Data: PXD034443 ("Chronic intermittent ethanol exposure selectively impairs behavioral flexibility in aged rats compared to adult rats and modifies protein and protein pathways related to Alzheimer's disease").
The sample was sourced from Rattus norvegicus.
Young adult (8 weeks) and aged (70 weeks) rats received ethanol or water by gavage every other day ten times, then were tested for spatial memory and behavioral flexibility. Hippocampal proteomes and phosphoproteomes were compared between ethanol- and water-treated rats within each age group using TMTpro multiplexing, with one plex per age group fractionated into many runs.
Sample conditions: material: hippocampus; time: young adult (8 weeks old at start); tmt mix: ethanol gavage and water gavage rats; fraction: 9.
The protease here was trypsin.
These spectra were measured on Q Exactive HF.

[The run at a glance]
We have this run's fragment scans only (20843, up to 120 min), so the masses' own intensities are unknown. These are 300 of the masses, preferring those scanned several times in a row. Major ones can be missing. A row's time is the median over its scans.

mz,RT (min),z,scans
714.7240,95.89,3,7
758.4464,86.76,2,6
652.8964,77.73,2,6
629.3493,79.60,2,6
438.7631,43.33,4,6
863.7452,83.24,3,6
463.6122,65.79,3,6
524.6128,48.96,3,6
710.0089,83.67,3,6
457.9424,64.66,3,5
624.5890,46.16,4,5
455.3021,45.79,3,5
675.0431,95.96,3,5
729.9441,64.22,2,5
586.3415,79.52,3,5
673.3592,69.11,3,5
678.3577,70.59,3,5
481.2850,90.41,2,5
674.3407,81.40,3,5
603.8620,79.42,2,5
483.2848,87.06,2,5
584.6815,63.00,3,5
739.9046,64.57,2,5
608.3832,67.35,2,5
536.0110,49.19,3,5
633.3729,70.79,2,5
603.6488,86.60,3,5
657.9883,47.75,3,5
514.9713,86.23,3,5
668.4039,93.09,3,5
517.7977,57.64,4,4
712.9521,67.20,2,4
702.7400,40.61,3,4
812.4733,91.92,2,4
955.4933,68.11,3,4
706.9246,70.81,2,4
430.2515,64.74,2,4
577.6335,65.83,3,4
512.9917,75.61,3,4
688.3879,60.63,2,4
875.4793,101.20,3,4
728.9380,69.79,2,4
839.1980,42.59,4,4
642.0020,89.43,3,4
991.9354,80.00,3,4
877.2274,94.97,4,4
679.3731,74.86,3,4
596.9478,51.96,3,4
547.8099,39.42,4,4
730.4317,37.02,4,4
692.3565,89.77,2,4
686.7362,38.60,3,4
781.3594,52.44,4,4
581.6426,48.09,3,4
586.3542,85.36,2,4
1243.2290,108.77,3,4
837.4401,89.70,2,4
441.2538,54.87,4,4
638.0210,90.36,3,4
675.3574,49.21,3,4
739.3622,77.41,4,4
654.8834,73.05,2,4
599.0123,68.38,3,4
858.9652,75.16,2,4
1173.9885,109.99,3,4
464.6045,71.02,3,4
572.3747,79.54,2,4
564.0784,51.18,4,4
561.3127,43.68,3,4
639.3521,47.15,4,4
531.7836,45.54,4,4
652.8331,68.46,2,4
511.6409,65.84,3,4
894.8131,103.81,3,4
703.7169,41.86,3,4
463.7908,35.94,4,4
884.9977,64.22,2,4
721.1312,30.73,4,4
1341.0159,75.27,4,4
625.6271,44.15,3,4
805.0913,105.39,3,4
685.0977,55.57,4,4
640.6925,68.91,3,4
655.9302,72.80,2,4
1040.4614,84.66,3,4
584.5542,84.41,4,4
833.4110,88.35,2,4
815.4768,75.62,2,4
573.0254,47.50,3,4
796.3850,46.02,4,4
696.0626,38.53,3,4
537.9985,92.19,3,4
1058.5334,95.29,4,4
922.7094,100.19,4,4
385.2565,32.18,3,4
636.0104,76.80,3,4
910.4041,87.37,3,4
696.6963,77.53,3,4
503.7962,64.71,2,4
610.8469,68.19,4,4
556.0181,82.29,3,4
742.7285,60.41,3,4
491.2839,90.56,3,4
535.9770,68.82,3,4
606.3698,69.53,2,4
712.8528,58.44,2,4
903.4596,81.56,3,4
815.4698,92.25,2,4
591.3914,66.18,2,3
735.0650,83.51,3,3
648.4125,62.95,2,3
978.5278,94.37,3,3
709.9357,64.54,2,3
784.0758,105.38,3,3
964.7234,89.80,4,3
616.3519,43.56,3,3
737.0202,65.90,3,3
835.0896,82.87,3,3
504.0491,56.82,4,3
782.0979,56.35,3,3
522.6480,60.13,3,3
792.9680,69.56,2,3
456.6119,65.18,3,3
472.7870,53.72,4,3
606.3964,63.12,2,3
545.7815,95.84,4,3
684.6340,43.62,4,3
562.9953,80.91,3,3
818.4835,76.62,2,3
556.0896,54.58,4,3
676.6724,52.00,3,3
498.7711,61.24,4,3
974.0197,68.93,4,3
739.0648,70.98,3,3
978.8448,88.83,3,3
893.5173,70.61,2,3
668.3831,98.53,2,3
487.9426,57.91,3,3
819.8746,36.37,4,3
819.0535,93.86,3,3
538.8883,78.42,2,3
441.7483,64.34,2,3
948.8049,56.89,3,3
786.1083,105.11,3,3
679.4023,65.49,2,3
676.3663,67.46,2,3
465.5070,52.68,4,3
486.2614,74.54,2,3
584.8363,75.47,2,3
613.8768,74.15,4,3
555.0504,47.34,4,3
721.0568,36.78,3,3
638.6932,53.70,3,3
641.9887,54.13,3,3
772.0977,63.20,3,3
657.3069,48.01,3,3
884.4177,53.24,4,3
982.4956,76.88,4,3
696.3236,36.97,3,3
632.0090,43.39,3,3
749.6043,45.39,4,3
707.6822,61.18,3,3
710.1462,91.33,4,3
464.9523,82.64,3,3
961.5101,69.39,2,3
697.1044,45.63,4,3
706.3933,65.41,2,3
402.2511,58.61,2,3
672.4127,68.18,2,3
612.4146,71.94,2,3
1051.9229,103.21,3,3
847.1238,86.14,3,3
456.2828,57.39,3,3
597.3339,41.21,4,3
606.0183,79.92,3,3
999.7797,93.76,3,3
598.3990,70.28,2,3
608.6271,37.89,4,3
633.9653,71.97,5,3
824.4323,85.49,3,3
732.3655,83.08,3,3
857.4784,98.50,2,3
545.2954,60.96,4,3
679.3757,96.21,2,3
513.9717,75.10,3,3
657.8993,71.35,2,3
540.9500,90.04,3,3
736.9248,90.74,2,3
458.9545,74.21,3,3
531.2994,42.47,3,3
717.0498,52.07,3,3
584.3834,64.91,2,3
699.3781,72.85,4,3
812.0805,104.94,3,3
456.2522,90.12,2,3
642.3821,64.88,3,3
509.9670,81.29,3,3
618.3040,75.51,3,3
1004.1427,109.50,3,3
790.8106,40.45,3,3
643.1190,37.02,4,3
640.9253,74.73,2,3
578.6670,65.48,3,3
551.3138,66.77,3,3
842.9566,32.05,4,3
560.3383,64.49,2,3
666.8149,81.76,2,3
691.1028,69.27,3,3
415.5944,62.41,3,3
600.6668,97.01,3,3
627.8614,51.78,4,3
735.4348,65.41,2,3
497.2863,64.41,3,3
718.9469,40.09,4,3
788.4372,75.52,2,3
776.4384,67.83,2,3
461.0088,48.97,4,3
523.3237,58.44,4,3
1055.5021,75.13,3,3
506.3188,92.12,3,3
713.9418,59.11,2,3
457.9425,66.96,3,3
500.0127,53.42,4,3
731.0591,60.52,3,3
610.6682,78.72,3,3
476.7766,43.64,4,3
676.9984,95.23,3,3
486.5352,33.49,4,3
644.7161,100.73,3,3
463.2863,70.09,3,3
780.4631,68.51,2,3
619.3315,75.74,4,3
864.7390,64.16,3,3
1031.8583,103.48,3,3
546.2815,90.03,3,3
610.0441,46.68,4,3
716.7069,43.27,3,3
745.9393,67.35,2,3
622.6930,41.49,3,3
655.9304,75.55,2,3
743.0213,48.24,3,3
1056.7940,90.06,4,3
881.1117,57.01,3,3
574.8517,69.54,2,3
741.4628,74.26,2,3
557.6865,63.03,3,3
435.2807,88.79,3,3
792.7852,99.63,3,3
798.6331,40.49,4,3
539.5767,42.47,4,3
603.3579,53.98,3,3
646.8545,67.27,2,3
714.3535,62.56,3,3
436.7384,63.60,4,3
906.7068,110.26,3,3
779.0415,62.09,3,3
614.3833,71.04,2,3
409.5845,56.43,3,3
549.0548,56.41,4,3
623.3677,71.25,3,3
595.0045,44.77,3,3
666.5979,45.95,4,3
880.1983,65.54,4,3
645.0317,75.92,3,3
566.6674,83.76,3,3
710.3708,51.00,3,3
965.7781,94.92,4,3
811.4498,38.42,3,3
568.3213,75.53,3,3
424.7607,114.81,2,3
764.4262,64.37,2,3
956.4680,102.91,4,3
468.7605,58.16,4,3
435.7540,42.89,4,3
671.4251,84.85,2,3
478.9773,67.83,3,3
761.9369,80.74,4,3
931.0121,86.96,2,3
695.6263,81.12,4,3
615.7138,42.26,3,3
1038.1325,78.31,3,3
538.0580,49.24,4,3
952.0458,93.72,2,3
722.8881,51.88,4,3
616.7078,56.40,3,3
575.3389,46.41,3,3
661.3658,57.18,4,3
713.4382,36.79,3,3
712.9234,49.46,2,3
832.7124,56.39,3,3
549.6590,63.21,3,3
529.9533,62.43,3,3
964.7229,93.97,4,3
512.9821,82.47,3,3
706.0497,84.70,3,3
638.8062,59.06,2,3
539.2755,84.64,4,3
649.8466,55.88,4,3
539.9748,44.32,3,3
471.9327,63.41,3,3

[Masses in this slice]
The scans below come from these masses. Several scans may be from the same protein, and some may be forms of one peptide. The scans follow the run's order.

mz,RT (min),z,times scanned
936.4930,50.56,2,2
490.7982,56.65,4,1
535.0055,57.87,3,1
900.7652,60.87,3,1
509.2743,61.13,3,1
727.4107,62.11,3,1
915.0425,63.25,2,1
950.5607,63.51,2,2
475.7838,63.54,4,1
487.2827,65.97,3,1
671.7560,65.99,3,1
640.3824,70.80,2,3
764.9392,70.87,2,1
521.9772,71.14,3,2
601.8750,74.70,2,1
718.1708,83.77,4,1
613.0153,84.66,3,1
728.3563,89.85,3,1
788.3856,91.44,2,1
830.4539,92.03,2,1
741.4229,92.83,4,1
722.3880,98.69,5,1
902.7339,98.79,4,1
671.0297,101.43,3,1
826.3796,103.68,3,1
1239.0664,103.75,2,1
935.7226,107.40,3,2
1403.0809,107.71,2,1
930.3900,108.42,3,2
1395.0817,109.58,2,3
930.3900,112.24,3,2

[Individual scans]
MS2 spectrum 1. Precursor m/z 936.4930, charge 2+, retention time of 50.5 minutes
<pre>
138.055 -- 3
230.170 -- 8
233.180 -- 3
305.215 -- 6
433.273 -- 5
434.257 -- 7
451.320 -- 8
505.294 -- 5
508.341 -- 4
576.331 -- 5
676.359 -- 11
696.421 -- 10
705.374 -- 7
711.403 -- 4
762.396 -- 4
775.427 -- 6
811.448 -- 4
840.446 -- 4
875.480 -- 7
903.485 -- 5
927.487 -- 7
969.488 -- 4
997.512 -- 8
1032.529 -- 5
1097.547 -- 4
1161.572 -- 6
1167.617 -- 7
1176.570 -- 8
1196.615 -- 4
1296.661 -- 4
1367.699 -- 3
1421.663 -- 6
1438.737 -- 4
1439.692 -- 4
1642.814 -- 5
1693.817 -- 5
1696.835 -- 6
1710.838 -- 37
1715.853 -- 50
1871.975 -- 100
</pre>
Possible sequences:
* (tmtpro)-EAAEGLGEDSTGK(tmtpro), confident, 99%
From: CRACD like (Cracdl, A0A8I6AQQ3)
What each peak is: y1 451.320, y2 508.341, y4 696.421, y5 811.448, y7 997.512, y9 1167.617, y10 1296.661, y11 1367.699, y12 1438.737, b1 434.257, b2 505.294, b3 576.331, b4 705.374, b5 762.396, b6 875.480, b9 1176.570, b12 1421.663, precursor-H2O^2+ 927.487, precursor 1871.975, whole tag 305.215

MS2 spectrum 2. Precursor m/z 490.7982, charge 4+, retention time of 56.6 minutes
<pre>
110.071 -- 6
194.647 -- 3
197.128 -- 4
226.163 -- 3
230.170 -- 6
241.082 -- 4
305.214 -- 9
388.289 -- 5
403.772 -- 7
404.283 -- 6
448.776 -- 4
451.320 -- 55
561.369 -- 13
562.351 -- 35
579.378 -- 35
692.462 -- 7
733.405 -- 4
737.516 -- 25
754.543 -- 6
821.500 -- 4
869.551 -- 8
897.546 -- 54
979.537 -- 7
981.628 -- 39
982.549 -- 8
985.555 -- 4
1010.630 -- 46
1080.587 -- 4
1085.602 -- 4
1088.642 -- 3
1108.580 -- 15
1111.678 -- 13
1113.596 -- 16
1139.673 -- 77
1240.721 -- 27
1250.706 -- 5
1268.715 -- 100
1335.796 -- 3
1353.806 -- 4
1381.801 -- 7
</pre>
Possible sequences:
* (tmtpro)-K(tmtpro)C(cam)LEELQK(tmtpro), confident, 99%
From: Proteasome subunit beta type-2 (Psmb2, P40307)
What each peak is: y1 451.320, y1^2+ 226.163, y2 579.378, y3 692.462, y4 821.500, b1 737.516, b2 897.546, b3 1010.630, b4 1139.673, b5 1268.715, b6 1381.801, y2-H2O 561.369, y2-NH3 562.351, b5-H2O 1250.706, a2 869.551, a4 1111.678, a5 1240.721, a6 1353.806, whole tag 305.214

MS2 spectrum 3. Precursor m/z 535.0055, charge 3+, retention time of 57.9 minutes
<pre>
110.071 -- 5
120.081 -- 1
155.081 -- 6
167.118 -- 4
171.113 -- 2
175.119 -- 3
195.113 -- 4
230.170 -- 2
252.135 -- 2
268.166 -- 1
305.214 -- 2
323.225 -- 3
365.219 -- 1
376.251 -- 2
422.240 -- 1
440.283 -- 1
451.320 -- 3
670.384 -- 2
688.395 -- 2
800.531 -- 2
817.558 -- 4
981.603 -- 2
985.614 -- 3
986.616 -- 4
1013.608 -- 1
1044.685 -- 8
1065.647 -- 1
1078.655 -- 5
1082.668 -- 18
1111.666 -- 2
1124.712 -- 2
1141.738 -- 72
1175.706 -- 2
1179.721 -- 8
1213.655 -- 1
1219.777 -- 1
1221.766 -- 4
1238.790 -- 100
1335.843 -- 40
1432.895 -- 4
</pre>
Possible sequences:
* LGPPPPGGLPIK(tmtpro)R, confident, 99%
From: CRACD like (Cracdl, A0A8I6AQQ3)
What each peak is: y1 175.119, y4 817.558, y7 1044.685, y8 1141.738, y9 1238.790, y10 1335.843, y11 1432.895, b2 171.113, b3 268.166, b4 365.219, y4-NH3 800.531, y8-NH3 1124.712, y9-NH3 1221.766, GP internal 155.081, PP-CO internal 167.118, PP internal 195.113, GPP internal 252.135, PPGGL internal 422.240, whole tag 305.214

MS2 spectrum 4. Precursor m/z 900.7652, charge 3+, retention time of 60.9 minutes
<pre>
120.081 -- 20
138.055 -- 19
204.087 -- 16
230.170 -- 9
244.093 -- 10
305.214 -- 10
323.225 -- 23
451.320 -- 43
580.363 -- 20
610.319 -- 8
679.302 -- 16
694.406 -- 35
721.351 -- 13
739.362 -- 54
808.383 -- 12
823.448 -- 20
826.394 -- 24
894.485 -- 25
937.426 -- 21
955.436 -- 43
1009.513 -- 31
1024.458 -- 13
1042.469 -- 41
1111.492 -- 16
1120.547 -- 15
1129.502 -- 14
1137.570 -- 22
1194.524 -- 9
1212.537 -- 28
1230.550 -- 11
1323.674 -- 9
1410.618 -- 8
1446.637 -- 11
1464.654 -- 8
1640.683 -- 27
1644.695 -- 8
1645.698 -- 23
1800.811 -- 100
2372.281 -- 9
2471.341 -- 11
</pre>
Possible sequences:
* (tmtpro)-GM(ox)TESESSTFSVQDAENEK(tmtpro), confident, 99%
From: Solute carrier family 39 member 10 (Slc39a10, D4A517)
What each peak is: y1 451.320, y2 580.363, y3 694.406, y4 823.448, y5 894.485, y6 1009.513, y7 1137.570, y9 1323.674, b3 610.319, b4 739.362, b5 826.394, b6 955.436, b7 1042.469, b8 1129.502, b9 1230.550, b11 1464.654, y7-NH3 1120.547, b4-H2O 721.351, b5-H2O 808.383, b6-H2O 937.426, b7-H2O 1024.458, b8-H2O 1111.492, b9-H2O 1212.537, b11-H2O 1446.637, QD internal 244.093, F immonium 120.081, whole tag 305.214

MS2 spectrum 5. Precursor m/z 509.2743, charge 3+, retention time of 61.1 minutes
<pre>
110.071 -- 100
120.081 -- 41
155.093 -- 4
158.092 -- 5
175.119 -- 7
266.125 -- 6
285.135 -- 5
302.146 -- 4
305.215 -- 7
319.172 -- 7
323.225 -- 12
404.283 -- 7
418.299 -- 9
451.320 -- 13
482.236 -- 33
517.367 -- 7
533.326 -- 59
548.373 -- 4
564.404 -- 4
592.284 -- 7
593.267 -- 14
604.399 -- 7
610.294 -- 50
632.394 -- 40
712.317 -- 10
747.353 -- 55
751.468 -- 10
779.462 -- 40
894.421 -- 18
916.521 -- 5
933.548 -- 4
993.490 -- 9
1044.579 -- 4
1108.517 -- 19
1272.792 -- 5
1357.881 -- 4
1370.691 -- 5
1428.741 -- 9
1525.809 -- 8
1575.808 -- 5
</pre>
Possible sequences:
* (tmtpro)-IDVFHQYSGR, confident, 99%
From: Protein S100-B (S100b, P04631)
What each peak is: y1 175.119, y3 319.172, y4 482.236, y5 610.294, y6 747.353, y7 894.421, y8 993.490, y9 1108.517, b1 418.299, b2 533.326, b3 632.394, b4 779.462, b5 916.521, b6 1044.579, y1-NH3 158.092, y3-NH3 302.146, y5-H2O 592.284, y5-NH3 593.267, a3 604.399, a4 751.468, precursor 1525.809, HQ internal 266.125, FH internal 285.135, H immonium 110.071, F immonium 120.081, whole tag 305.215

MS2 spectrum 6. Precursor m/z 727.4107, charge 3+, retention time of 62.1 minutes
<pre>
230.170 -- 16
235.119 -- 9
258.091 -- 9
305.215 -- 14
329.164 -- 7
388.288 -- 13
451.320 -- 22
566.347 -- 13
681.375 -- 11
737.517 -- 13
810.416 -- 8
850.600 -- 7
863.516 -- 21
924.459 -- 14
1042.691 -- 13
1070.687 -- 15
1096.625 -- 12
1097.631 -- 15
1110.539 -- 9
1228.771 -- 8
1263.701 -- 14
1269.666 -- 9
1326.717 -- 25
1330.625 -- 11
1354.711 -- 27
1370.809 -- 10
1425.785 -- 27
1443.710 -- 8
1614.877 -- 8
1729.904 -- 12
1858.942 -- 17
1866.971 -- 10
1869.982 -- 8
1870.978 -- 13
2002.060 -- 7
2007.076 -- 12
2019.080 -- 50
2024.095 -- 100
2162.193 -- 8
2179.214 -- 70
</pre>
Possible sequences:
* (tmtpro)-K(tmtpro)IGYWNEDDK(tmtpro), confident, 99%
From: Glutamate receptor 1 (Gria1, P19490)
What each peak is: y1 451.320, y2 566.347, y3 681.375, y4 810.416, y5 924.459, y6 1110.539, y8 1330.625, y9 1443.710, b1 737.517, b2 850.600, b4 1070.687, b6 1370.809, b8 1614.877, b9 1729.904, a4 1042.691, whole tag 305.215

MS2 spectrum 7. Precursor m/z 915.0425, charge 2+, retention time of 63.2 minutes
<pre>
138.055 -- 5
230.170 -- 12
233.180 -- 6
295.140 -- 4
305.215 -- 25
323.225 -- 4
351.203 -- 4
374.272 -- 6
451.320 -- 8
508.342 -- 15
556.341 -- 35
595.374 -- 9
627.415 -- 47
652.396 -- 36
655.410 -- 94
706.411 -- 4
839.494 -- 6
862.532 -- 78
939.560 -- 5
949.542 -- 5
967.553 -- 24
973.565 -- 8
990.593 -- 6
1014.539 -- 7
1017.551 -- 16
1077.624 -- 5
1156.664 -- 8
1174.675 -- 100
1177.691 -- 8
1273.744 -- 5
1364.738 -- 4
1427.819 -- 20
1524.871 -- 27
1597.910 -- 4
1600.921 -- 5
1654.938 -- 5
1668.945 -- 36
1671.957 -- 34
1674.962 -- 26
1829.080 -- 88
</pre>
Possible sequences:
* (tmtpro)-PPGVPSQPIGSGK(tmtpro), confident, 99%
From: Isoform 4 of Dynamin-1 (Dnm1, P21575-4)
What each peak is: y1 451.320, y2 508.342, y3 595.374, y4 652.396, y6 862.532, y7 990.593, y8 1077.624, y9 1174.675, y10 1273.744, y12 1427.819, b3 556.341, b4 655.410, b6 839.494, b7 967.553, b9 1177.691, y7-NH3 973.565, y9-H2O 1156.664, b7-H2O 949.542, a1 374.272, a4 627.415, a7 939.560, precursor 1829.080, PGVP internal 351.203, whole tag 305.215

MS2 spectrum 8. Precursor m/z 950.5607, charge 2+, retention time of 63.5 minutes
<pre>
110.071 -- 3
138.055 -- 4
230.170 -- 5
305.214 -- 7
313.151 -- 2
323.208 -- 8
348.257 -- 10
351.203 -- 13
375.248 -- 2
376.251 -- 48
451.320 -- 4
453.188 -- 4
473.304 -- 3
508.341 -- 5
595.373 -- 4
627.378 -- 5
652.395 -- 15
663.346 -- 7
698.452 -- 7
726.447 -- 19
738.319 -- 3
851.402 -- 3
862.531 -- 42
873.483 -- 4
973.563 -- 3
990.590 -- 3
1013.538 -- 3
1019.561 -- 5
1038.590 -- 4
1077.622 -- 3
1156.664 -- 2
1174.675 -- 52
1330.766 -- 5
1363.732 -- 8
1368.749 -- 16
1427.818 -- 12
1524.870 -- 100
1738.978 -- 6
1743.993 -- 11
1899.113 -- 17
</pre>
Against scan 7, this peptide measures about 71.04 Da heavier. Shared peaks include that scan's y2, y3, y4, y6, y7, y8, y9 and y12. Moved by the same mass: scan 7's b3 to 627.378 (b4 here), b4 to 726.447 (b5 here), b7 to 1038.590 (b8 here).
Possible sequences:
* (tmtpro)-APPGVPSQPIGSGK(tmtpro), confident, 99%
From: Isoform 4 of Dynamin-1 (Dnm1, P21575-4)
What each peak is: y1 451.320, y2 508.341, y3 595.373, y4 652.395, y6 862.531, y7 990.590, y8 1077.622, y9 1174.675, y11 1330.766, y12 1427.818, y13 1524.870, b1 376.251, b2 473.304, b4 627.378, b5 726.447, b8 1038.590, y7-NH3 973.563, y9-H2O 1156.664, a1 348.257, a5 698.452, PSQ internal 313.151, PPGV internal 351.203, whole tag 305.214

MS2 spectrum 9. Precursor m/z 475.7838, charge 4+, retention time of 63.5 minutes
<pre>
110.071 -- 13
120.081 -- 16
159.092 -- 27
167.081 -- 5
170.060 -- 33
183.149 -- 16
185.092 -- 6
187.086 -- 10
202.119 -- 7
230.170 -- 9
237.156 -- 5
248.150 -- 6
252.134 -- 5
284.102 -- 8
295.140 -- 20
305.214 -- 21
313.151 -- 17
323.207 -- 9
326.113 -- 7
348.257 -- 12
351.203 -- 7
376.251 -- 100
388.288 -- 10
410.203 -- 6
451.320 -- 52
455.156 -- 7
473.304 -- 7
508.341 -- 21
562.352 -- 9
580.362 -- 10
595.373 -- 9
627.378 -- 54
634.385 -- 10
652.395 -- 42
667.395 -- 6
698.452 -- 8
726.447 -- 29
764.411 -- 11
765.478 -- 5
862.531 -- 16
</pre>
The same neutral mass as scan 8, at another charge and at about the same time. Shared peaks include scan 8's b2, b4, b5, y1, y2, y3, y4 and y6.
Possible sequences:
* (tmtpro)-APPGVPSQPIGSGK(tmtpro), confident, 99%
From: Isoform 4 of Dynamin-1 (Dnm1, P21575-4)
What each peak is: y1 451.320, y2 508.341, y3 595.373, y4 652.395, y5 765.478, y6 862.531, b1 376.251, b2 473.304, b4 627.378, b5 726.447, y4-H2O 634.385, a1 348.257, a5 698.452, PS-H2O internal 167.081, PS internal 185.092, PPG internal 252.134, PSQ-H2O internal 295.140, PSQ internal 313.151, PPGV internal 351.203, PSQP internal 410.203, whole tag 305.214

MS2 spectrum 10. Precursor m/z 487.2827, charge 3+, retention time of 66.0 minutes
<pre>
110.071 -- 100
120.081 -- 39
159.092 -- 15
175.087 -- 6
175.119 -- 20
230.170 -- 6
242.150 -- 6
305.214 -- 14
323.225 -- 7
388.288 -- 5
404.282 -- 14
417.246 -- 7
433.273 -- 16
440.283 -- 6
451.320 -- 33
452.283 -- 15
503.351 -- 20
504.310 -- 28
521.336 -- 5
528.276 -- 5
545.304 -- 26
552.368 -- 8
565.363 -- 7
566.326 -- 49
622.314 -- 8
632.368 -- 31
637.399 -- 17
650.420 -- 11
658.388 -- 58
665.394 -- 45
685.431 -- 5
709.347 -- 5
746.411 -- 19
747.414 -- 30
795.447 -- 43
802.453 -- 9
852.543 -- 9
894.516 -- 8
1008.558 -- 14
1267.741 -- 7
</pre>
Possible sequences:
* (tmtpro)-FNVHLQLER, confident, 99%
From: Vacuolar protein sorting 13 homolog D (Vps13d, A0A8I6GHP9)
What each peak is: y1 175.119, y3 417.246, y4 545.304, y5 658.388, y6 795.447, y7 894.516, y8 1008.558, b1 452.283, b2 566.326, b3 665.394, b4 802.453, y4-NH3 528.276, a3 637.399, LQ internal 242.150, H immonium 110.071, F immonium 120.081, whole tag 305.214

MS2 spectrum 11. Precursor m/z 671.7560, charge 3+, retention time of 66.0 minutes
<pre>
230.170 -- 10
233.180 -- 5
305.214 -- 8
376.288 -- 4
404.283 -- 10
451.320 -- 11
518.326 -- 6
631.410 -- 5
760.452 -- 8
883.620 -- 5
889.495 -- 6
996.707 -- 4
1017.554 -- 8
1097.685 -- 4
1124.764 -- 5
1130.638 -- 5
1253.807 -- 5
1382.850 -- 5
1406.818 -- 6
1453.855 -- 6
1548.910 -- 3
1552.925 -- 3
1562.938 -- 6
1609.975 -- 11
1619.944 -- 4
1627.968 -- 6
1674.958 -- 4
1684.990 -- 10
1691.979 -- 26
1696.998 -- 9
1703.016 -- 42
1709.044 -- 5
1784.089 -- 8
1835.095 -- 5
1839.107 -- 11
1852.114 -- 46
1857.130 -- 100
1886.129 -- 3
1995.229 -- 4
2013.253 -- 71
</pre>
Possible sequences:
* (tmtpro)-VNLEEQLK(tmtpro)K(tmtpro), confident, 99%
From: Rab GTPase-binding effector protein 1 (Rabep1, O35550)
What each peak is: y1 451.320, y2 883.620, y3 996.707, y4 1124.764, y5 1253.807, y6 1382.850, y8 1609.975, b1 404.283, b2 518.326, b3 631.410, b4 760.452, b5 889.495, b6 1017.554, b7 1130.638, b8 1562.938, a1 376.288, precursor 2013.253, whole tag 305.214

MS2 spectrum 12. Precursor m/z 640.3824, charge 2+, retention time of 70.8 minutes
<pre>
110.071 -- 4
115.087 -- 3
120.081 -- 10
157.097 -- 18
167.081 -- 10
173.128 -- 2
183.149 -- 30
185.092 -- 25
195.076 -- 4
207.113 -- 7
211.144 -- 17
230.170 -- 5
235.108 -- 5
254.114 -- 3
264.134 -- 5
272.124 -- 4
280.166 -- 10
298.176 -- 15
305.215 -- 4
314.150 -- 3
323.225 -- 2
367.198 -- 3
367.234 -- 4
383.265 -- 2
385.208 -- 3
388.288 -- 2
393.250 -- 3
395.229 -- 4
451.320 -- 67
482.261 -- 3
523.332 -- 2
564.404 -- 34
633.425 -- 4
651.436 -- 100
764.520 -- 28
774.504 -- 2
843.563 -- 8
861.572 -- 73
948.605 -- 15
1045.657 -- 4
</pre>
Possible sequences:
* FSPSPLSIK(tmtpro), confident, 99%
From: Protein-serine/threonine kinase (Pdk3, A6IPZ9)
What each peak is: y1 451.320, y2 564.404, y3 651.436, y4 764.520, y5 861.572, y6 948.605, y7 1045.657, y7^2+ 523.332, b2 235.108, y3-H2O 633.425, y5-H2O 843.563, b3-H2O 314.150, a2 207.113, SP-CO internal 157.097, SP-H2O internal 167.081, PL-CO internal 183.149, SP internal 185.092, PL internal 211.144, SPS-H2O internal 254.114, SPS internal 272.124, SPL-H2O internal 280.166, SPL internal 298.176, SPLS internal 385.208, PSPL internal 395.229, PSPLS internal 482.261, F immonium 120.081, whole tag 305.215

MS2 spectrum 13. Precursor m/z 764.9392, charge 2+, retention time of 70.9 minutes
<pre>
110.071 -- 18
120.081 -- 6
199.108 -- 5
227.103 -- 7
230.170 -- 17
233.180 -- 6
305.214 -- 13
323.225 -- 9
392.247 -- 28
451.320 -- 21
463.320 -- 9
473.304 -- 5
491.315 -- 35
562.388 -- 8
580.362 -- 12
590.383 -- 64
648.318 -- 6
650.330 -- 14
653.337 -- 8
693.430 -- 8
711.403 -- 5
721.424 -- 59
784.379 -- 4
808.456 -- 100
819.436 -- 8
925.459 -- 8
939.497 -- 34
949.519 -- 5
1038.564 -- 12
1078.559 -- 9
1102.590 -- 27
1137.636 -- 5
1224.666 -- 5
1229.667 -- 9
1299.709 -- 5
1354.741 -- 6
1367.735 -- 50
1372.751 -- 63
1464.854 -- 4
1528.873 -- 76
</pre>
Possible sequences:
* (tmtpro)-SVVMPMEK(tmtpro), confident, 99%
From: Rab GTPase-binding effector protein 1 (Rabep1, O35550)
What each peak is: y1 451.320, y2 580.362, y3 711.403, y4 808.456, y5 939.497, y6 1038.564, y7 1137.636, b1 392.247, b2 491.315, b3 590.383, b4 721.424, b6 949.519, b7 1078.559, b2-H2O 473.304, a2 463.320, a3 562.388, a4 693.430, precursor 1528.873, whole tag 305.214

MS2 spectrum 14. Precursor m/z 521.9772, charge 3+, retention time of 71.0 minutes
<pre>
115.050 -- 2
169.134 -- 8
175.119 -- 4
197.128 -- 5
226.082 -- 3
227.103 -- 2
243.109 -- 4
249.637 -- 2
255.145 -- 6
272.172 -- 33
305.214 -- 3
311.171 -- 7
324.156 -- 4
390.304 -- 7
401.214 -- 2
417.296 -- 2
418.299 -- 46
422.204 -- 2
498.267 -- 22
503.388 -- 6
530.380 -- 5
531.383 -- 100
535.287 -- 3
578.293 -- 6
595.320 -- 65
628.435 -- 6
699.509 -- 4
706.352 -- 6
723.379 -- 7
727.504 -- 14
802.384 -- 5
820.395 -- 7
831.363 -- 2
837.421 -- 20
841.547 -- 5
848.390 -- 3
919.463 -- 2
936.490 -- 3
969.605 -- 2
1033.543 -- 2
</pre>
Possible sequences:
* (tmtpro)-LIPVNQPPEPR, confident, 99%
From: CRACD like (Cracdl, A0A8I6AQQ3)
What each peak is: y1 175.119, y2 272.172, y3 401.214, y4 498.267, y4^2+ 249.637, y5 595.320, y6 723.379, y7 837.421, y8 936.490, y9 1033.543, b1 418.299, b2 531.383, b3 628.435, b4 727.504, b5 841.547, b6 969.605, y2-NH3 255.145, y5-NH3 578.293, y6-NH3 706.352, y7-NH3 820.395, y8-NH3 919.463, a1 390.304, a2 503.388, a4 699.509, PV-CO internal 169.134, PV internal 197.128, PE internal 227.103, NQ internal 243.109, PVN internal 311.171, PPE internal 324.156, whole tag 305.214

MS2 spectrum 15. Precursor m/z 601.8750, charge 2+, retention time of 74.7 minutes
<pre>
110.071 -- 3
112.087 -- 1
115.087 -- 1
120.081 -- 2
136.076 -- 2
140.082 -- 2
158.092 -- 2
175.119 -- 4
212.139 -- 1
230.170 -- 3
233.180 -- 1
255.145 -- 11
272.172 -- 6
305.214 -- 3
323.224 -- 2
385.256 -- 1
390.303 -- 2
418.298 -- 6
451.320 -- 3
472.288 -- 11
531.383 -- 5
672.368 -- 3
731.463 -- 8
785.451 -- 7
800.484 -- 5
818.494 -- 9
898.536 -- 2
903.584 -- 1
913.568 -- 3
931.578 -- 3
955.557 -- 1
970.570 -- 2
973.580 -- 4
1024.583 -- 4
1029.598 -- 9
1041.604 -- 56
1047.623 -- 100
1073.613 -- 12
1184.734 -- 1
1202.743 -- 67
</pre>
Possible sequences:
* (tmtpro)-LLAESLPR, confident, 99%
From: Vacuolar protein sorting 13 homolog D (Vps13d, A0A8I6GHP9)
What each peak is: y1 175.119, y2 272.172, y3 385.256, y4 472.288, y6 672.368, y7 785.451, b1 418.298, b2 531.383, b4 731.463, b5 818.494, b6 931.578, y1-NH3 158.092, y2-NH3 255.145, b5-H2O 800.484, b6-H2O 913.568, a1 390.303, a6 903.584, precursor 1202.743, R-NH3 immonium 112.087, whole tag 305.214

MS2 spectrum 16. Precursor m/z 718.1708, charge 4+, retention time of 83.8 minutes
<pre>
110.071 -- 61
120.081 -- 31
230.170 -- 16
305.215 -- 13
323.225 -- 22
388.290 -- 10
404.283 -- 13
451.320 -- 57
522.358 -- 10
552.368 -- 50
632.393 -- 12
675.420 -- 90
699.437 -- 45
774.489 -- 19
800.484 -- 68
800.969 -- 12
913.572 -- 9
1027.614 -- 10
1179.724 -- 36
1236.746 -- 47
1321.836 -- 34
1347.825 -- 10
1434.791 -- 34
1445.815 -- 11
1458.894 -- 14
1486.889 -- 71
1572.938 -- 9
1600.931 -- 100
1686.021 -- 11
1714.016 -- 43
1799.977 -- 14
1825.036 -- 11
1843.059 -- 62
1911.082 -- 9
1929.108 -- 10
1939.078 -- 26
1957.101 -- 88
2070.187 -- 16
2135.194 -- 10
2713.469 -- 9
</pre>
Possible sequences:
* (tmtpro)-VIDK(tmtpro)DGIHNLENITFTK(tmtpro), confident, 99%
From: Proteasome subunit beta type-2 (Psmb2, P40307)
What each peak is: y1 451.320, y2 552.368, y3 699.437, y4 800.484, y5 913.572, y6 1027.614, b1 404.283, b3 632.393, b5 1179.724, b6 1236.746, b7^2+ 675.420, b8 1486.889, b9 1600.931, b9^2+ 800.969, b10 1714.016, b11 1843.059, b12 1957.101, b13 2070.187, b11-H2O 1825.036, b12-H2O 1939.078, a8 1458.894, a9 1572.938, a10 1686.021, a12 1929.108, H immonium 110.071, F immonium 120.081, whole tag 305.215

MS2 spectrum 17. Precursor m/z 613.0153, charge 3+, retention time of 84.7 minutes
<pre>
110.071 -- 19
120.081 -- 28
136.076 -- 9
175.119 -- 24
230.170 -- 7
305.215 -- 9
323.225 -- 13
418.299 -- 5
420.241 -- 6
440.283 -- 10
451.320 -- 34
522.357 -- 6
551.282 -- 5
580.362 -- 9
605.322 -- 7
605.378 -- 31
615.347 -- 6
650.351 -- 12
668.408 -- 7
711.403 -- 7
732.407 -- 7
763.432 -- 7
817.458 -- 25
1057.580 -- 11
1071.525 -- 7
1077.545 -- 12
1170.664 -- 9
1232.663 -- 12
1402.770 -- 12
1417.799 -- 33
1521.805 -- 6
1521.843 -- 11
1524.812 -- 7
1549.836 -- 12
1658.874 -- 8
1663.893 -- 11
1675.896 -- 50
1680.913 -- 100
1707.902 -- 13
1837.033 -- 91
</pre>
Possible sequences:
* (tmtpro)-DMVITRPDIGFLR, confident, 99%
From: Clavesin-2 (Clvs2, A6JUQ6)
What each peak is: y1 175.119, y5 605.378, y7 817.458, y12 1417.799, b1 420.241, b2 551.282, b3 650.351, b4 763.432, b8 1232.663, b10 1402.770, b11 1549.836, y9-NH3 1057.580, y10-NH3 1170.664, a11 1521.843, precursor 1837.033, F immonium 120.081, whole tag 305.215

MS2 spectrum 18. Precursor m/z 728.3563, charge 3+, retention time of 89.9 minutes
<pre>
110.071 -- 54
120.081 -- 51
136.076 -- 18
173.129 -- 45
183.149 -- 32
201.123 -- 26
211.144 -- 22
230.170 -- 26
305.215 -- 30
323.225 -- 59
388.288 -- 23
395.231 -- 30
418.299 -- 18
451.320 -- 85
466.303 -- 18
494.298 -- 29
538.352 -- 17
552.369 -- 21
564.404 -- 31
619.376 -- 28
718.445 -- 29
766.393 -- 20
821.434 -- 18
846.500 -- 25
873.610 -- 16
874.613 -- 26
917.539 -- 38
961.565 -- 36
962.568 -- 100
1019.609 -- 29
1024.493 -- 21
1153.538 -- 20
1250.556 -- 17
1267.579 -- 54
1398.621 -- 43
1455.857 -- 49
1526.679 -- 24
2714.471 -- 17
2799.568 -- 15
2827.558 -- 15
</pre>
Possible sequences:
* MDK(tmtpro)SEEENMQPLLSLD, probable, 90%
From: Clavesin-2 (Clvs2, A6JUQ6)
What each peak is: b6 1024.493, b7 1153.538, b8 1267.579, b9 1398.621, b10 1526.679, b8-NH3 1250.556, whole tag 305.215

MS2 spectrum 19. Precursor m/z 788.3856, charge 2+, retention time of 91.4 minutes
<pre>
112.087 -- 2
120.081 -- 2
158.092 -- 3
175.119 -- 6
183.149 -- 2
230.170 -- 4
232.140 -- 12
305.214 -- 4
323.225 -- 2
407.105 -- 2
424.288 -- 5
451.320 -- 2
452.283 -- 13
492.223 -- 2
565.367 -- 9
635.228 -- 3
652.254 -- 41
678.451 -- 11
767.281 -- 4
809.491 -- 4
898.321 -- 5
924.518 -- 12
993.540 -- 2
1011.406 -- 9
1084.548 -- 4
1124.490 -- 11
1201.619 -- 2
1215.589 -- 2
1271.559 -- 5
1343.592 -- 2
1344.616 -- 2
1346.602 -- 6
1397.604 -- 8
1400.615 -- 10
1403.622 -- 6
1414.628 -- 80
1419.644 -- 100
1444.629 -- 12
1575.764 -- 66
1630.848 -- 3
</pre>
Possible sequences:
* (tmtpro)-FILMDC(cam)MEGR, confident, 99%
From: Ragulator complex protein LAMTOR2 (Lamtor2, A6J687)
What each peak is: y1 175.119, y2 232.140, y4 492.223, y5 652.254, y6 767.281, y7 898.321, y8 1011.406, y9 1124.490, b1 452.283, b2 565.367, b3 678.451, b4 809.491, b5 924.518, b6 1084.548, b7 1215.589, y1-NH3 158.092, y5-NH3 635.228, a1 424.288, precursor 1575.764, MDC(cam) internal 407.105, R-NH3 immonium 112.087, F immonium 120.081, whole tag 305.214

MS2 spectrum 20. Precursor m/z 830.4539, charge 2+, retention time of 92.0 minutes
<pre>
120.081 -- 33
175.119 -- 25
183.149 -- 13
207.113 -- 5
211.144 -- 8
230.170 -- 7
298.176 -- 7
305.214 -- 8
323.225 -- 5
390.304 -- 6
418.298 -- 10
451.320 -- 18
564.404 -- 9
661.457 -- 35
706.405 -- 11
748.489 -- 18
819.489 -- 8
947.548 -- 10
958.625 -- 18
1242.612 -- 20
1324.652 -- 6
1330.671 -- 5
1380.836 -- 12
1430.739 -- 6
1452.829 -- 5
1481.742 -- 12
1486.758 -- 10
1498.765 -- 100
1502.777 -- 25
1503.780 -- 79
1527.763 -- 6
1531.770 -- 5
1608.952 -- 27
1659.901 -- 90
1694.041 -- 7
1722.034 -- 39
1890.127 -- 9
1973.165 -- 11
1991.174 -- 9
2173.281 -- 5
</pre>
Possible sequences:
* (tmtpro)-ISSNIQYFLDR, likely, 80%
From: Protein-serine/threonine kinase (Pdk3, A6IPZ9), if the peptide is right
What each peak is: y1 175.119, y10 1242.612, b1 418.298, b4 706.405, b5 819.489, b6 947.548, a1 390.304, precursor 1659.901, F immonium 120.081, whole tag 305.214

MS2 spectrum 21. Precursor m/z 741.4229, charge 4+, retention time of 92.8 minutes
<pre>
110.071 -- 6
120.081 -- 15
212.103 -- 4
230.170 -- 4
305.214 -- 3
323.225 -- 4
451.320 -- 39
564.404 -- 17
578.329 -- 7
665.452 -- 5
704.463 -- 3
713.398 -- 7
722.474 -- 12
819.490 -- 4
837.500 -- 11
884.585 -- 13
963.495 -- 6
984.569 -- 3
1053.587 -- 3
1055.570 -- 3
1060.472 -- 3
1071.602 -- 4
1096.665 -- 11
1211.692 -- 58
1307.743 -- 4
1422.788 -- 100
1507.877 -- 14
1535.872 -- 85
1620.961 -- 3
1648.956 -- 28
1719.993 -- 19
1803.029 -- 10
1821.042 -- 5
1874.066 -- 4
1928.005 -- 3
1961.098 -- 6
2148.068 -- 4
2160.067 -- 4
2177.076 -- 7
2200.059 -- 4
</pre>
Possible sequences:
* (tmtpro)-FK(tmtpro)PDDPNLLATASFDGTIK(tmtpro), confident, 99%
From: WD repeat domain 17 (Wdr17, A0A8I6A820)
What each peak is: y1 451.320, y2 564.404, y3 665.452, y4 722.474, y5 837.500, y6 984.569, y7 1071.602, b2 884.585, b4 1096.665, b5 1211.692, b7 1422.788, b8 1535.872, b9 1648.956, b10 1719.993, b11 1821.042, y4-H2O 704.463, y5-H2O 819.490, y7-H2O 1053.587, b11-H2O 1803.029, b12-H2O 1874.066, b13-H2O 1961.098, a8 1507.877, a9 1620.961, PN internal 212.103, F immonium 120.081, whole tag 305.214

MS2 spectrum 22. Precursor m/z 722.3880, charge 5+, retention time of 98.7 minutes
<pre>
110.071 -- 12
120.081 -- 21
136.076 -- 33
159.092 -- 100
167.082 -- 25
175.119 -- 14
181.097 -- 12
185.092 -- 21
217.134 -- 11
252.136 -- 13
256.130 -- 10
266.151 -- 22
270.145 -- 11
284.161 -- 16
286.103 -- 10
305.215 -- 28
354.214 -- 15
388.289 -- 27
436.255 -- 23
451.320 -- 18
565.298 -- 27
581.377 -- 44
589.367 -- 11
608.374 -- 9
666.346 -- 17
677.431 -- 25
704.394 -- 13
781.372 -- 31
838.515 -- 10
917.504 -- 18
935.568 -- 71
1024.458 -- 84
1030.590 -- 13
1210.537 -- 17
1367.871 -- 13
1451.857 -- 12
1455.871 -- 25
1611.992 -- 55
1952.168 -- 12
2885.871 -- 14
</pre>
Possible sequences:
* (tmtpro)-METDQDWPSVYPTAAPFK(tmtpro)PSAVPLPVR, confident, 99%
From: Mitochondrial ribosomal protein S35 (Mrps35, A0ABK0LF84)
What each peak is: y1 175.119, y5 581.377, y8 838.515, y9 935.568, y10 1367.871, y12 1611.992, y16 1952.168, b1 436.255, b2 565.298, b3 666.346, b4 781.372, b6 1024.458, b7 1210.537, y3-NH3 354.214, PS-H2O internal 167.082, PS internal 185.092, PTA-H2O internal 252.136, PSA internal 256.130, PSV-H2O internal 266.151, PTA internal 270.145, PSV internal 284.161, PFK(tmtpro) internal 677.431, F immonium 120.081, Y immonium 136.076, W immonium 159.092, whole tag 305.215

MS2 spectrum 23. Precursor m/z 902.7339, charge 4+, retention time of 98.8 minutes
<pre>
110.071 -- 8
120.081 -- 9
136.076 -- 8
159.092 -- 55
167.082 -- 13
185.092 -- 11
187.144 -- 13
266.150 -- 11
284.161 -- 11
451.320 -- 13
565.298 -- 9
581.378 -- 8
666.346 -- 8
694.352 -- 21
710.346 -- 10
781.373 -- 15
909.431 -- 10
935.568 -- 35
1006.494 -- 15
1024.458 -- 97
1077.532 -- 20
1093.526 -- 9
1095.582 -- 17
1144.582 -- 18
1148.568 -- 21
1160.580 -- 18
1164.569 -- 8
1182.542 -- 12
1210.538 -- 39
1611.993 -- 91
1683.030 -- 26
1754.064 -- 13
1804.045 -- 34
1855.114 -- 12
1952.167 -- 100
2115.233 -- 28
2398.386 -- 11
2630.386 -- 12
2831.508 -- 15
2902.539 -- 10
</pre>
Same neutral mass as scan 22, in a different charge state and at about the same time. The peaks in common include that scan's b3, b4, b6, b7, y5, y9, y12 and y16.
Possible sequences:
* (tmtpro)-METDQDWPSVYPTAAPFK(tmtpro)PSAVPLPVR, confident, 99%
From: Mitochondrial ribosomal protein S35 (Mrps35, A0ABK0LF84)
What each peak is: y5 581.378, y9 935.568, y12 1611.993, y13 1683.030, y14 1754.064, y15 1855.114, y16 1952.167, y17 2115.233, y20 2398.386, b2 565.298, b3 666.346, b4 781.373, b5 909.431, b6 1024.458, b7 1210.538, a7 1182.542, PS-H2O internal 167.082, PS internal 185.092, PSV-H2O internal 266.150, PSV internal 284.161, F immonium 120.081, Y immonium 136.076, W immonium 159.092
Probably co-isolated: (tmtpro)-NSGMPSGAAAIAVLPVTLDTPM(ox)NR [z=3] - b4 694.352, b8 1006.494, b9 1077.532, b10 1148.568

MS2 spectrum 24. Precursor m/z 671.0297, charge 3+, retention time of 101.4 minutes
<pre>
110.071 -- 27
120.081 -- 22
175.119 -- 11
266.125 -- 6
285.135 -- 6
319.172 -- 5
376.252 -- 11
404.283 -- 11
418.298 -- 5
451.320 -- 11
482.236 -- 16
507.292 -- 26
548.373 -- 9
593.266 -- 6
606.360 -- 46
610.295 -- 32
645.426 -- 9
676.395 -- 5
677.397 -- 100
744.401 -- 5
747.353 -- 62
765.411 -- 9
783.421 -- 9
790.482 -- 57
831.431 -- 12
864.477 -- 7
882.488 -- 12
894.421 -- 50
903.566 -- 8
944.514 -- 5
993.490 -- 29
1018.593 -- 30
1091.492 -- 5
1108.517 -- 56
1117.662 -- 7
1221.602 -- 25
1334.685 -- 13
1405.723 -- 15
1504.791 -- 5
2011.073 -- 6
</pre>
Against scan 5, this peptide measures about 485.27 Da heavier. The peaks in common include that scan's y1, y3, y4, y5, y6, y7, y8 and y9. Moved by the same mass: scan 5's b1 to 903.566 (b6 here), b2 to 1018.593 (b7 here), b3 to 1117.662 (b8 here).
Possible sequences:
* (tmtpro)-AMVALIDVFHQYSGR, confident, 99%
From: Protein S100-B (S100b, P04631)
What each peak is: y1 175.119, y3 319.172, y4 482.236, y5 610.295, y6 747.353, y7 894.421, y8 993.490, y9 1108.517, y10 1221.602, y11 1334.685, y12 1405.723, y13 1504.791, b1 376.252, b2 507.292, b3 606.360, b4 677.397, b5 790.482, b6 903.566, b7 1018.593, b8 1117.662, y5-NH3 593.266, y9-NH3 1091.492, precursor 2011.073, HQ internal 266.125, FH internal 285.135, H immonium 110.071, F immonium 120.081

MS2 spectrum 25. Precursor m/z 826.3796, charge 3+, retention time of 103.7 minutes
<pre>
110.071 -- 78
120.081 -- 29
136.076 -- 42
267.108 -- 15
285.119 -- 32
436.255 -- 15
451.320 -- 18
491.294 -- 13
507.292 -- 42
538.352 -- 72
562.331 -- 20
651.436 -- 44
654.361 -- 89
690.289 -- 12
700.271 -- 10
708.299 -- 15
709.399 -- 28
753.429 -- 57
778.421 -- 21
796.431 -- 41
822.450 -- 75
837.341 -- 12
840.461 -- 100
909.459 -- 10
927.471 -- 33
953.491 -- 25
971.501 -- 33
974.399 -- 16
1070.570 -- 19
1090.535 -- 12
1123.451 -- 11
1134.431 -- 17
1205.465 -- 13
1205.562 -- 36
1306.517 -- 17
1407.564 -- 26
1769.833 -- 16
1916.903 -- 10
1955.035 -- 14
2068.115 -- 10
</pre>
Possible sequences:
* (tmtpro)-MAFVSMVTTAC(cam)HEFFEHE, confident, 99%
From: Protein S100-B (S100b, P04631)
What each peak is: y2 285.119, y5 708.299, y6 837.341, y7 974.399, y8 1134.431, y9 1205.465, y10 1306.517, y11 1407.564, b1 436.255, b2 507.292, b3 654.361, b4 753.429, b5 840.461, b6 971.501, b7 1070.570, b13 1769.833, b14 1916.903, y2-H2O 267.108, y5-H2O 690.289, b5-H2O 822.450, b6-H2O 953.491, H immonium 110.071, F immonium 120.081

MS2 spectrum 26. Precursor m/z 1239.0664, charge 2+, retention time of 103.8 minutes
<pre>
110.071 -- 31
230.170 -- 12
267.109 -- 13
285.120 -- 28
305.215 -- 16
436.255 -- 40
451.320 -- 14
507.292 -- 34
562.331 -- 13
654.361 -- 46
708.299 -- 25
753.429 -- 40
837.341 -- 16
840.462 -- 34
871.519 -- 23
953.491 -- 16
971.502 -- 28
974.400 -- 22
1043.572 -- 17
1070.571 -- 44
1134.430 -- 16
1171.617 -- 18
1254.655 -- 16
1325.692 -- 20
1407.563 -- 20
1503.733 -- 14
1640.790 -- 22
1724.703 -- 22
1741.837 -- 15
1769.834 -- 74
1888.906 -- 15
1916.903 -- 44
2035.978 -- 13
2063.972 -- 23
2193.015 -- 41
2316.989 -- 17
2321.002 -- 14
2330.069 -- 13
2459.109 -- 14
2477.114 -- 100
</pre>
The same neutral mass as scan 25, at another charge and at about the same time. Recurring here: that scan's b13, b14, y2, y5, y6, y7, y8 and y11.
Possible sequences:
* (tmtpro)-MAFVSMVTTAC(cam)HEFFEHE, confident, 99%
From: Protein S100-B (S100b, P04631)
What each peak is: y2 285.120, y5 708.299, y6 837.341, y7 974.400, y8 1134.430, y11 1407.563, y14 1724.703, b1 436.255, b2 507.292, b3 654.361, b4 753.429, b5 840.462, b6 971.502, b7 1070.571, b8 1171.617, b11 1503.733, b12 1640.790, b13 1769.834, b14 1916.903, b15 2063.972, b16 2193.015, b17 2330.069, y2-H2O 267.109, b6-H2O 953.491, b9-H2O 1254.655, b10-H2O 1325.692, a13 1741.837, a14 1888.906, a15 2035.978, precursor 2477.114, H immonium 110.071, whole tag 305.215

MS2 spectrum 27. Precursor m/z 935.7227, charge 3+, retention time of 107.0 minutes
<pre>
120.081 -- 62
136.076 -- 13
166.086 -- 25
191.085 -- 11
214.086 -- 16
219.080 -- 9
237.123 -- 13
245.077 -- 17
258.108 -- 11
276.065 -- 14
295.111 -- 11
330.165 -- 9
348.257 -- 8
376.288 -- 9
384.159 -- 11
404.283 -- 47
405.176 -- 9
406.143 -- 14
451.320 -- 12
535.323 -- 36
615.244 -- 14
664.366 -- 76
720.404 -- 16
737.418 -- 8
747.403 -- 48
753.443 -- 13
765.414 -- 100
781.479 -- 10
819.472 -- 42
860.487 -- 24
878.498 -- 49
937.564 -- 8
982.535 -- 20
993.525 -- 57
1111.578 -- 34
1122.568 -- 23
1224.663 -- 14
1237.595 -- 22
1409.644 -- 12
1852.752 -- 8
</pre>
Possible sequences:
* (tmtpro)-VMETLDEDGDGEC(cam)DFQEFM(ox)AF, confident, 99%
From: Protein S100-B (S100b, P04631)
What each peak is: y1 166.086, y2 237.123, y3 384.159, b1 404.283, b2 535.323, b3 664.366, b4 765.414, b5 878.498, b6 993.525, b7 1122.568, b8 1237.595, b10 1409.644, b4-H2O 747.403, b5-H2O 860.487, b14-H2O 1852.752, a1 376.288, a4 737.418, M(ox)A-CO internal 191.085, M(ox)A internal 219.080, DE internal 245.077, QE internal 258.108, C(cam)D internal 276.065, FM(ox) internal 295.111, TLD internal 330.165, FQE internal 405.176, F immonium 120.081

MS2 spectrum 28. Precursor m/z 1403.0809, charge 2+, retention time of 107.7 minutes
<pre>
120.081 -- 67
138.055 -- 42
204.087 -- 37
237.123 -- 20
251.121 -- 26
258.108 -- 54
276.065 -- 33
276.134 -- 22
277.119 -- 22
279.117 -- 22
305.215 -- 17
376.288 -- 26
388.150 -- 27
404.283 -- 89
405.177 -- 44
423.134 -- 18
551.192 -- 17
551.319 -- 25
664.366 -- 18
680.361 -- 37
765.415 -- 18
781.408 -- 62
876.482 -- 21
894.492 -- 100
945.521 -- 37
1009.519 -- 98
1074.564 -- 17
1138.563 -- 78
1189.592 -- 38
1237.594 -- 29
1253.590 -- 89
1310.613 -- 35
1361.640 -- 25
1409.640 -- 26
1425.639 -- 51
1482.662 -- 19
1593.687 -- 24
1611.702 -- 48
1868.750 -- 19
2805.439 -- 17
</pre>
Possible sequences:
* (tmtpro)-VM(ox)ETLDEDGDGEC(cam)DFQEFMAF, confident, 99%
From: Protein S100-B (S100b, P04631)
What each peak is: y2 237.123, b1 404.283, b2 551.319, b3 680.361, b4 781.408, b5 894.492, b6 1009.519, b7 1138.563, b8 1253.590, b9 1310.613, b10 1425.639, b11 1482.662, b12 1611.702, b5-H2O 876.482, b6-CH4SO 945.521, b7-CH4SO 1074.564, b8-CH4SO 1189.592, b10-CH4SO 1361.640, b12-H2O 1593.687, b14-H2O 1868.750, a1 376.288, FM-CO internal 251.121, QE internal 258.108, C(cam)D internal 276.065, FQ internal 276.134, EF internal 277.119, FM internal 279.117, FQE internal 405.177, C(cam)DF internal 423.134, C(cam)DFQ internal 551.192, F immonium 120.081, whole tag 305.215

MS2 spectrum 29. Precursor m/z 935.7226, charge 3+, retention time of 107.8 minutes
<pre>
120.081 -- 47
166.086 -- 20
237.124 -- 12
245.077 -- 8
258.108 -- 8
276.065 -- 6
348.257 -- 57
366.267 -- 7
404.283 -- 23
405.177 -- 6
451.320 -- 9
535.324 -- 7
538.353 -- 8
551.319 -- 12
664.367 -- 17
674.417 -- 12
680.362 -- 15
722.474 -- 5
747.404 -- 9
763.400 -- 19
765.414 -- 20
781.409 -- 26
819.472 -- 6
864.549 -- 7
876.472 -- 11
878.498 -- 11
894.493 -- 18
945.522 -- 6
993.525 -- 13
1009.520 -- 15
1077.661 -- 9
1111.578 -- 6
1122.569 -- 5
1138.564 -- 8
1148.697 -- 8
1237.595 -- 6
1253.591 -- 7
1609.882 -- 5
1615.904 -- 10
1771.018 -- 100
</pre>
The same precursor as scan 27. A modification may sit on another residue here, which would move the fragments between the two sites. The peaks in common include that scan's b1, y1 and y2.
Possible sequences:
* (tmtpro)-VM(ox)ETLDEDGDGEC(cam)DFQEFMAF, probable, 90%
* (tmtpro)-VMETLDEDGDGEC(cam)DFQEFM(ox)AF, unlikely, 5%
The site of the modification is ambiguous.
From: Protein S100-B (S100b, P04631)
What each peak is (top candidate): y1 166.086, y2 237.124, b1 404.283, b2 551.319, b3 680.362, b4 781.409, b5 894.493, b6 1009.520, b7 1138.564, b8 1253.591, b4-H2O 763.400, b6-CH4SO 945.522, FQE internal 405.177, F immonium 120.081

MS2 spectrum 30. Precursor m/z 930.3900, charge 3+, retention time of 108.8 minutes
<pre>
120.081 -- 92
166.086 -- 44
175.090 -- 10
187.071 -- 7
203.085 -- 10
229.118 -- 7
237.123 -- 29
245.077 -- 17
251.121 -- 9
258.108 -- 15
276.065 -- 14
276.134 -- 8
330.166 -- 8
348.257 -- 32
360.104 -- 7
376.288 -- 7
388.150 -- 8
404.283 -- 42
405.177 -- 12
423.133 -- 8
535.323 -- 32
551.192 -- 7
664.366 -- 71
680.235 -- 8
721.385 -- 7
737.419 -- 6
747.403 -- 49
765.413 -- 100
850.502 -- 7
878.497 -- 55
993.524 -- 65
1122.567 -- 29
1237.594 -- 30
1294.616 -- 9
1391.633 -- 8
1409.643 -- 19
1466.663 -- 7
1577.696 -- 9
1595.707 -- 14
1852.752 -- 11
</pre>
Against scan 29, this peptide measures about 16.00 Da lighter. The peaks in common include scan 29's b1, y1 and y2. Shifted by that mass: that scan's b2 to 535.323, b3 to 664.366, b4 to 765.413, b5 to 878.497, b6 to 993.524.
Possible sequences:
* (tmtpro)-VMETLDEDGDGEC(cam)DFQEFMAF, confident, 99%
From: Protein S100-B (S100b, P04631)
What each peak is: y1 166.086, y2 237.123, b1 404.283, b2 535.323, b3 664.366, b4 765.413, b5 878.497, b6 993.524, b7 1122.567, b8 1237.594, b9 1294.616, b10 1409.643, b11 1466.663, b12 1595.707, b4-H2O 747.403, b10-H2O 1391.633, b12-H2O 1577.696, b14-H2O 1852.752, a1 376.288, a4 737.419, a5 850.502, MA-CO internal 175.090, GE internal 187.071, MA internal 203.085, LD internal 229.118, DE internal 245.077, QE internal 258.108, C(cam)D internal 276.065, FQ internal 276.134, TLD internal 330.166, DED internal 360.104, FQE internal 405.177, C(cam)DF internal 423.133, C(cam)DFQ internal 551.192, F immonium 120.081

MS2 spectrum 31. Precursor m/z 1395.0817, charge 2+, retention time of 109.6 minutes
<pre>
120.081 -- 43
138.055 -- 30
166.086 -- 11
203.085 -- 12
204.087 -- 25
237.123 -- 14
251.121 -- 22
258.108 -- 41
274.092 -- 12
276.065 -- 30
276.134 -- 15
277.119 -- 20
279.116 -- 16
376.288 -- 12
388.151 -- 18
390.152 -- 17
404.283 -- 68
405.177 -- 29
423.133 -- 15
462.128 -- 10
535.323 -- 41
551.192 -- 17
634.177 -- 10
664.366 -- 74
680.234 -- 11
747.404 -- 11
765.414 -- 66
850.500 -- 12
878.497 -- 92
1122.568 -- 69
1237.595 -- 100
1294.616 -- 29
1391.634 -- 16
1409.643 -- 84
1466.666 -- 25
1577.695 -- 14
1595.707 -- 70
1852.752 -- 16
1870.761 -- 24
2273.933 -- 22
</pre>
Same neutral mass as scan 30, in a different charge state. Recurring here: scan 30's b7, b8, b9, b10, b11, b12, y1 and y2.
Possible sequences:
* (tmtpro)-VMETLDEDGDGEC(cam)DFQEFMAF, confident, 99%
From: Protein S100-B (S100b, P04631)
What each peak is: y1 166.086, y2 237.123, b1 404.283, b2 535.323, b3 664.366, b4 765.414, b5 878.497, b7 1122.568, b8 1237.595, b9 1294.616, b10 1409.643, b11 1466.666, b12 1595.707, b14 1870.761, b4-H2O 747.404, b10-H2O 1391.634, b12-H2O 1577.695, b14-H2O 1852.752, a1 376.288, a5 850.500, MA internal 203.085, FM-CO internal 251.121, QE internal 258.108, C(cam)D internal 276.065, FQ internal 276.134, EF internal 277.119, FM internal 279.116, FQE internal 405.177, C(cam)DF internal 423.133, DGEC(cam) internal 462.128, C(cam)DFQ internal 551.192, F immonium 120.081

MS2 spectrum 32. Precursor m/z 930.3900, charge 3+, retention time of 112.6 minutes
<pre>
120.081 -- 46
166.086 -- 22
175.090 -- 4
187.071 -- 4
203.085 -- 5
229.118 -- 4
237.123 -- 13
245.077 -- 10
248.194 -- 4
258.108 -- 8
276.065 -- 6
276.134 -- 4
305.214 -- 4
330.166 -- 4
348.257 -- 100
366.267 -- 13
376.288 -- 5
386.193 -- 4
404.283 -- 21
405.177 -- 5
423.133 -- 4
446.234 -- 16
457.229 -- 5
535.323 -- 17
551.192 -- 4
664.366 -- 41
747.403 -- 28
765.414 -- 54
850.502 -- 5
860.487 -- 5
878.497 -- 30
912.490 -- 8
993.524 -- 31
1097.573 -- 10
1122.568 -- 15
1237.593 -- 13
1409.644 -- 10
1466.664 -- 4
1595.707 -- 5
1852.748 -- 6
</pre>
The same precursor as scan 30, but 4 min later. Shared peaks include scan 30's b6, b7, b8, b10, b11, b12, y1 and y2.
Possible sequences:
* (tmtpro)-VMETLDEDGDGEC(cam)DFQEFMAF, confident, 99%
From: Protein S100-B (S100b, P04631)
What each peak is: y1 166.086, y2 237.123, b1 404.283, b2 535.323, b3 664.366, b4 765.414, b5 878.497, b6 993.524, b7 1122.568, b8 1237.593, b10 1409.644, b11 1466.664, b12 1595.707, b4-H2O 747.403, b5-H2O 860.487, b14-H2O 1852.748, a1 376.288, a5 850.502, MA-CO internal 175.090, GE internal 187.071, MA internal 203.085, LD internal 229.118, DE internal 245.077, QE internal 258.108, C(cam)D internal 276.065, FQ internal 276.134, TLD internal 330.166, FQE internal 405.177, C(cam)DF internal 423.133, C(cam)DFQ internal 551.192, F immonium 120.081, whole tag 305.214

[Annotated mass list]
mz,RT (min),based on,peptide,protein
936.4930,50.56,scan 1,(tmtpro)-EAAEGLGEDSTGK(tmtpro),Cracdl
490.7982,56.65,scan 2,(tmtpro)-K(tmtpro)C(cam)LEELQK(tmtpro),Psmb2
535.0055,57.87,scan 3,LGPPPPGGLPIK(tmtpro)R,Cracdl
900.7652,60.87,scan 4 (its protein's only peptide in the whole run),(tmtpro)-GM(ox)TESESSTFSVQDAENEK(tmtpro),Slc39a10 (rests on one peptide)
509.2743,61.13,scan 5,(tmtpro)-IDVFHQYSGR,S100b
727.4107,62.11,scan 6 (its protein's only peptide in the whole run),(tmtpro)-K(tmtpro)IGYWNEDDK(tmtpro),Gria1 (rests on one peptide)
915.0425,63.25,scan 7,(tmtpro)-PPGVPSQPIGSGK(tmtpro),Dnm1
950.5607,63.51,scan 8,(tmtpro)-APPGVPSQPIGSGK(tmtpro),Dnm1
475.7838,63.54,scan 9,(tmtpro)-APPGVPSQPIGSGK(tmtpro),Dnm1
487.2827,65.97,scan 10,(tmtpro)-FNVHLQLER,Vps13d
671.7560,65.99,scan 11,(tmtpro)-VNLEEQLK(tmtpro)K(tmtpro),Rabep1
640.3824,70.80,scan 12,FSPSPLSIK(tmtpro),Pdk3
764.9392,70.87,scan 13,(tmtpro)-SVVMPMEK(tmtpro),Rabep1
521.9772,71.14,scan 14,(tmtpro)-LIPVNQPPEPR,Cracdl
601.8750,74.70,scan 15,(tmtpro)-LLAESLPR,Vps13d
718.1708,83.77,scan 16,(tmtpro)-VIDK(tmtpro)DGIHNLENITFTK(tmtpro),Psmb2
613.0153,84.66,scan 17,(tmtpro)-DMVITRPDIGFLR,Clvs2
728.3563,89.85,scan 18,MDK(tmtpro)SEEENMQPLLSLD,Clvs2
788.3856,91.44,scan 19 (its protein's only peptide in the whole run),(tmtpro)-FILMDC(cam)MEGR,Lamtor2 (rests on one peptide)
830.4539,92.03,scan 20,(tmtpro)-ISSNIQYFLDR (uncertain),"Pdk3, if the peptide is right"
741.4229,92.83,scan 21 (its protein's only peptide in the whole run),(tmtpro)-FK(tmtpro)PDDPNLLATASFDGTIK(tmtpro),Wdr17 (rests on one peptide)
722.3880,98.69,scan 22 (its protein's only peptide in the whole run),(tmtpro)-METDQDWPSVYPTAAPFK(tmtpro)PSAVPLPVR,Mrps35 (rests on one peptide)
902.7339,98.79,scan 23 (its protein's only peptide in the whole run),(tmtpro)-METDQDWPSVYPTAAPFK(tmtpro)PSAVPLPVR,Mrps35 (rests on one peptide)
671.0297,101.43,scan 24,(tmtpro)-AMVALIDVFHQYSGR,S100b
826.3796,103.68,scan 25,(tmtpro)-MAFVSMVTTAC(cam)HEFFEHE,S100b
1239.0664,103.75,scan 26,(tmtpro)-MAFVSMVTTAC(cam)HEFFEHE,S100b
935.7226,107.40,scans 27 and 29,(tmtpro)-VMETLDEDGDGEC(cam)DFQEFM(ox)AF,S100b
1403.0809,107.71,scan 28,(tmtpro)-VM(ox)ETLDEDGDGEC(cam)DFQEFMAF,S100b
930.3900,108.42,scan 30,(tmtpro)-VMETLDEDGDGEC(cam)DFQEFMAF,S100b
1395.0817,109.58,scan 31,(tmtpro)-VMETLDEDGDGEC(cam)DFQEFMAF,S100b
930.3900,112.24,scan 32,(tmtpro)-VMETLDEDGDGEC(cam)DFQEFMAF,S100b

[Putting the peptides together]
- Scans 1, 3 and 14: 3 peptides of CRACD like (Cracdl, A0A8I6AQQ3). These scans cover residues 41-53, 161-173 and 983-993 of its 1160 residues.
- Scans 2 and 16: 2 peptides of Proteasome subunit beta type-2 (Psmb2, P40307). These scans cover residues 162-169 and 182-198 of its 201 residues.
- Scans 5, 24, 25, 26, 27, 28, 29, 30, 31 and 32: 4 peptides of Protein S100-B (S100b, P04631). These scans cover residues 7-21 and 57-92 of its 92 residues.
- Scans 7, 8 and 9: 2 peptides of Isoform 4 of Dynamin-1 (Dnm1, P21575-4). These scans cover residues 839-852 of its 856 residues.
- Scans 10 and 15: 2 peptides of Vacuolar protein sorting 13 homolog D (Vps13d, A0A8I6GHP9). These scans cover residues 536-543 and 853-861 of its 4390 residues.
- Scans 11 and 13: 2 peptides of Rab GTPase-binding effector protein 1 (Rabep1, O35550). These scans cover residues 186-193 and 777-785 of its 862 residues.
- Scans 17 and 18: 2 peptides of Clavesin-2 (Clvs2, A6JUQ6). These scans cover residues 36-48 and 312-327 of its 327 residues.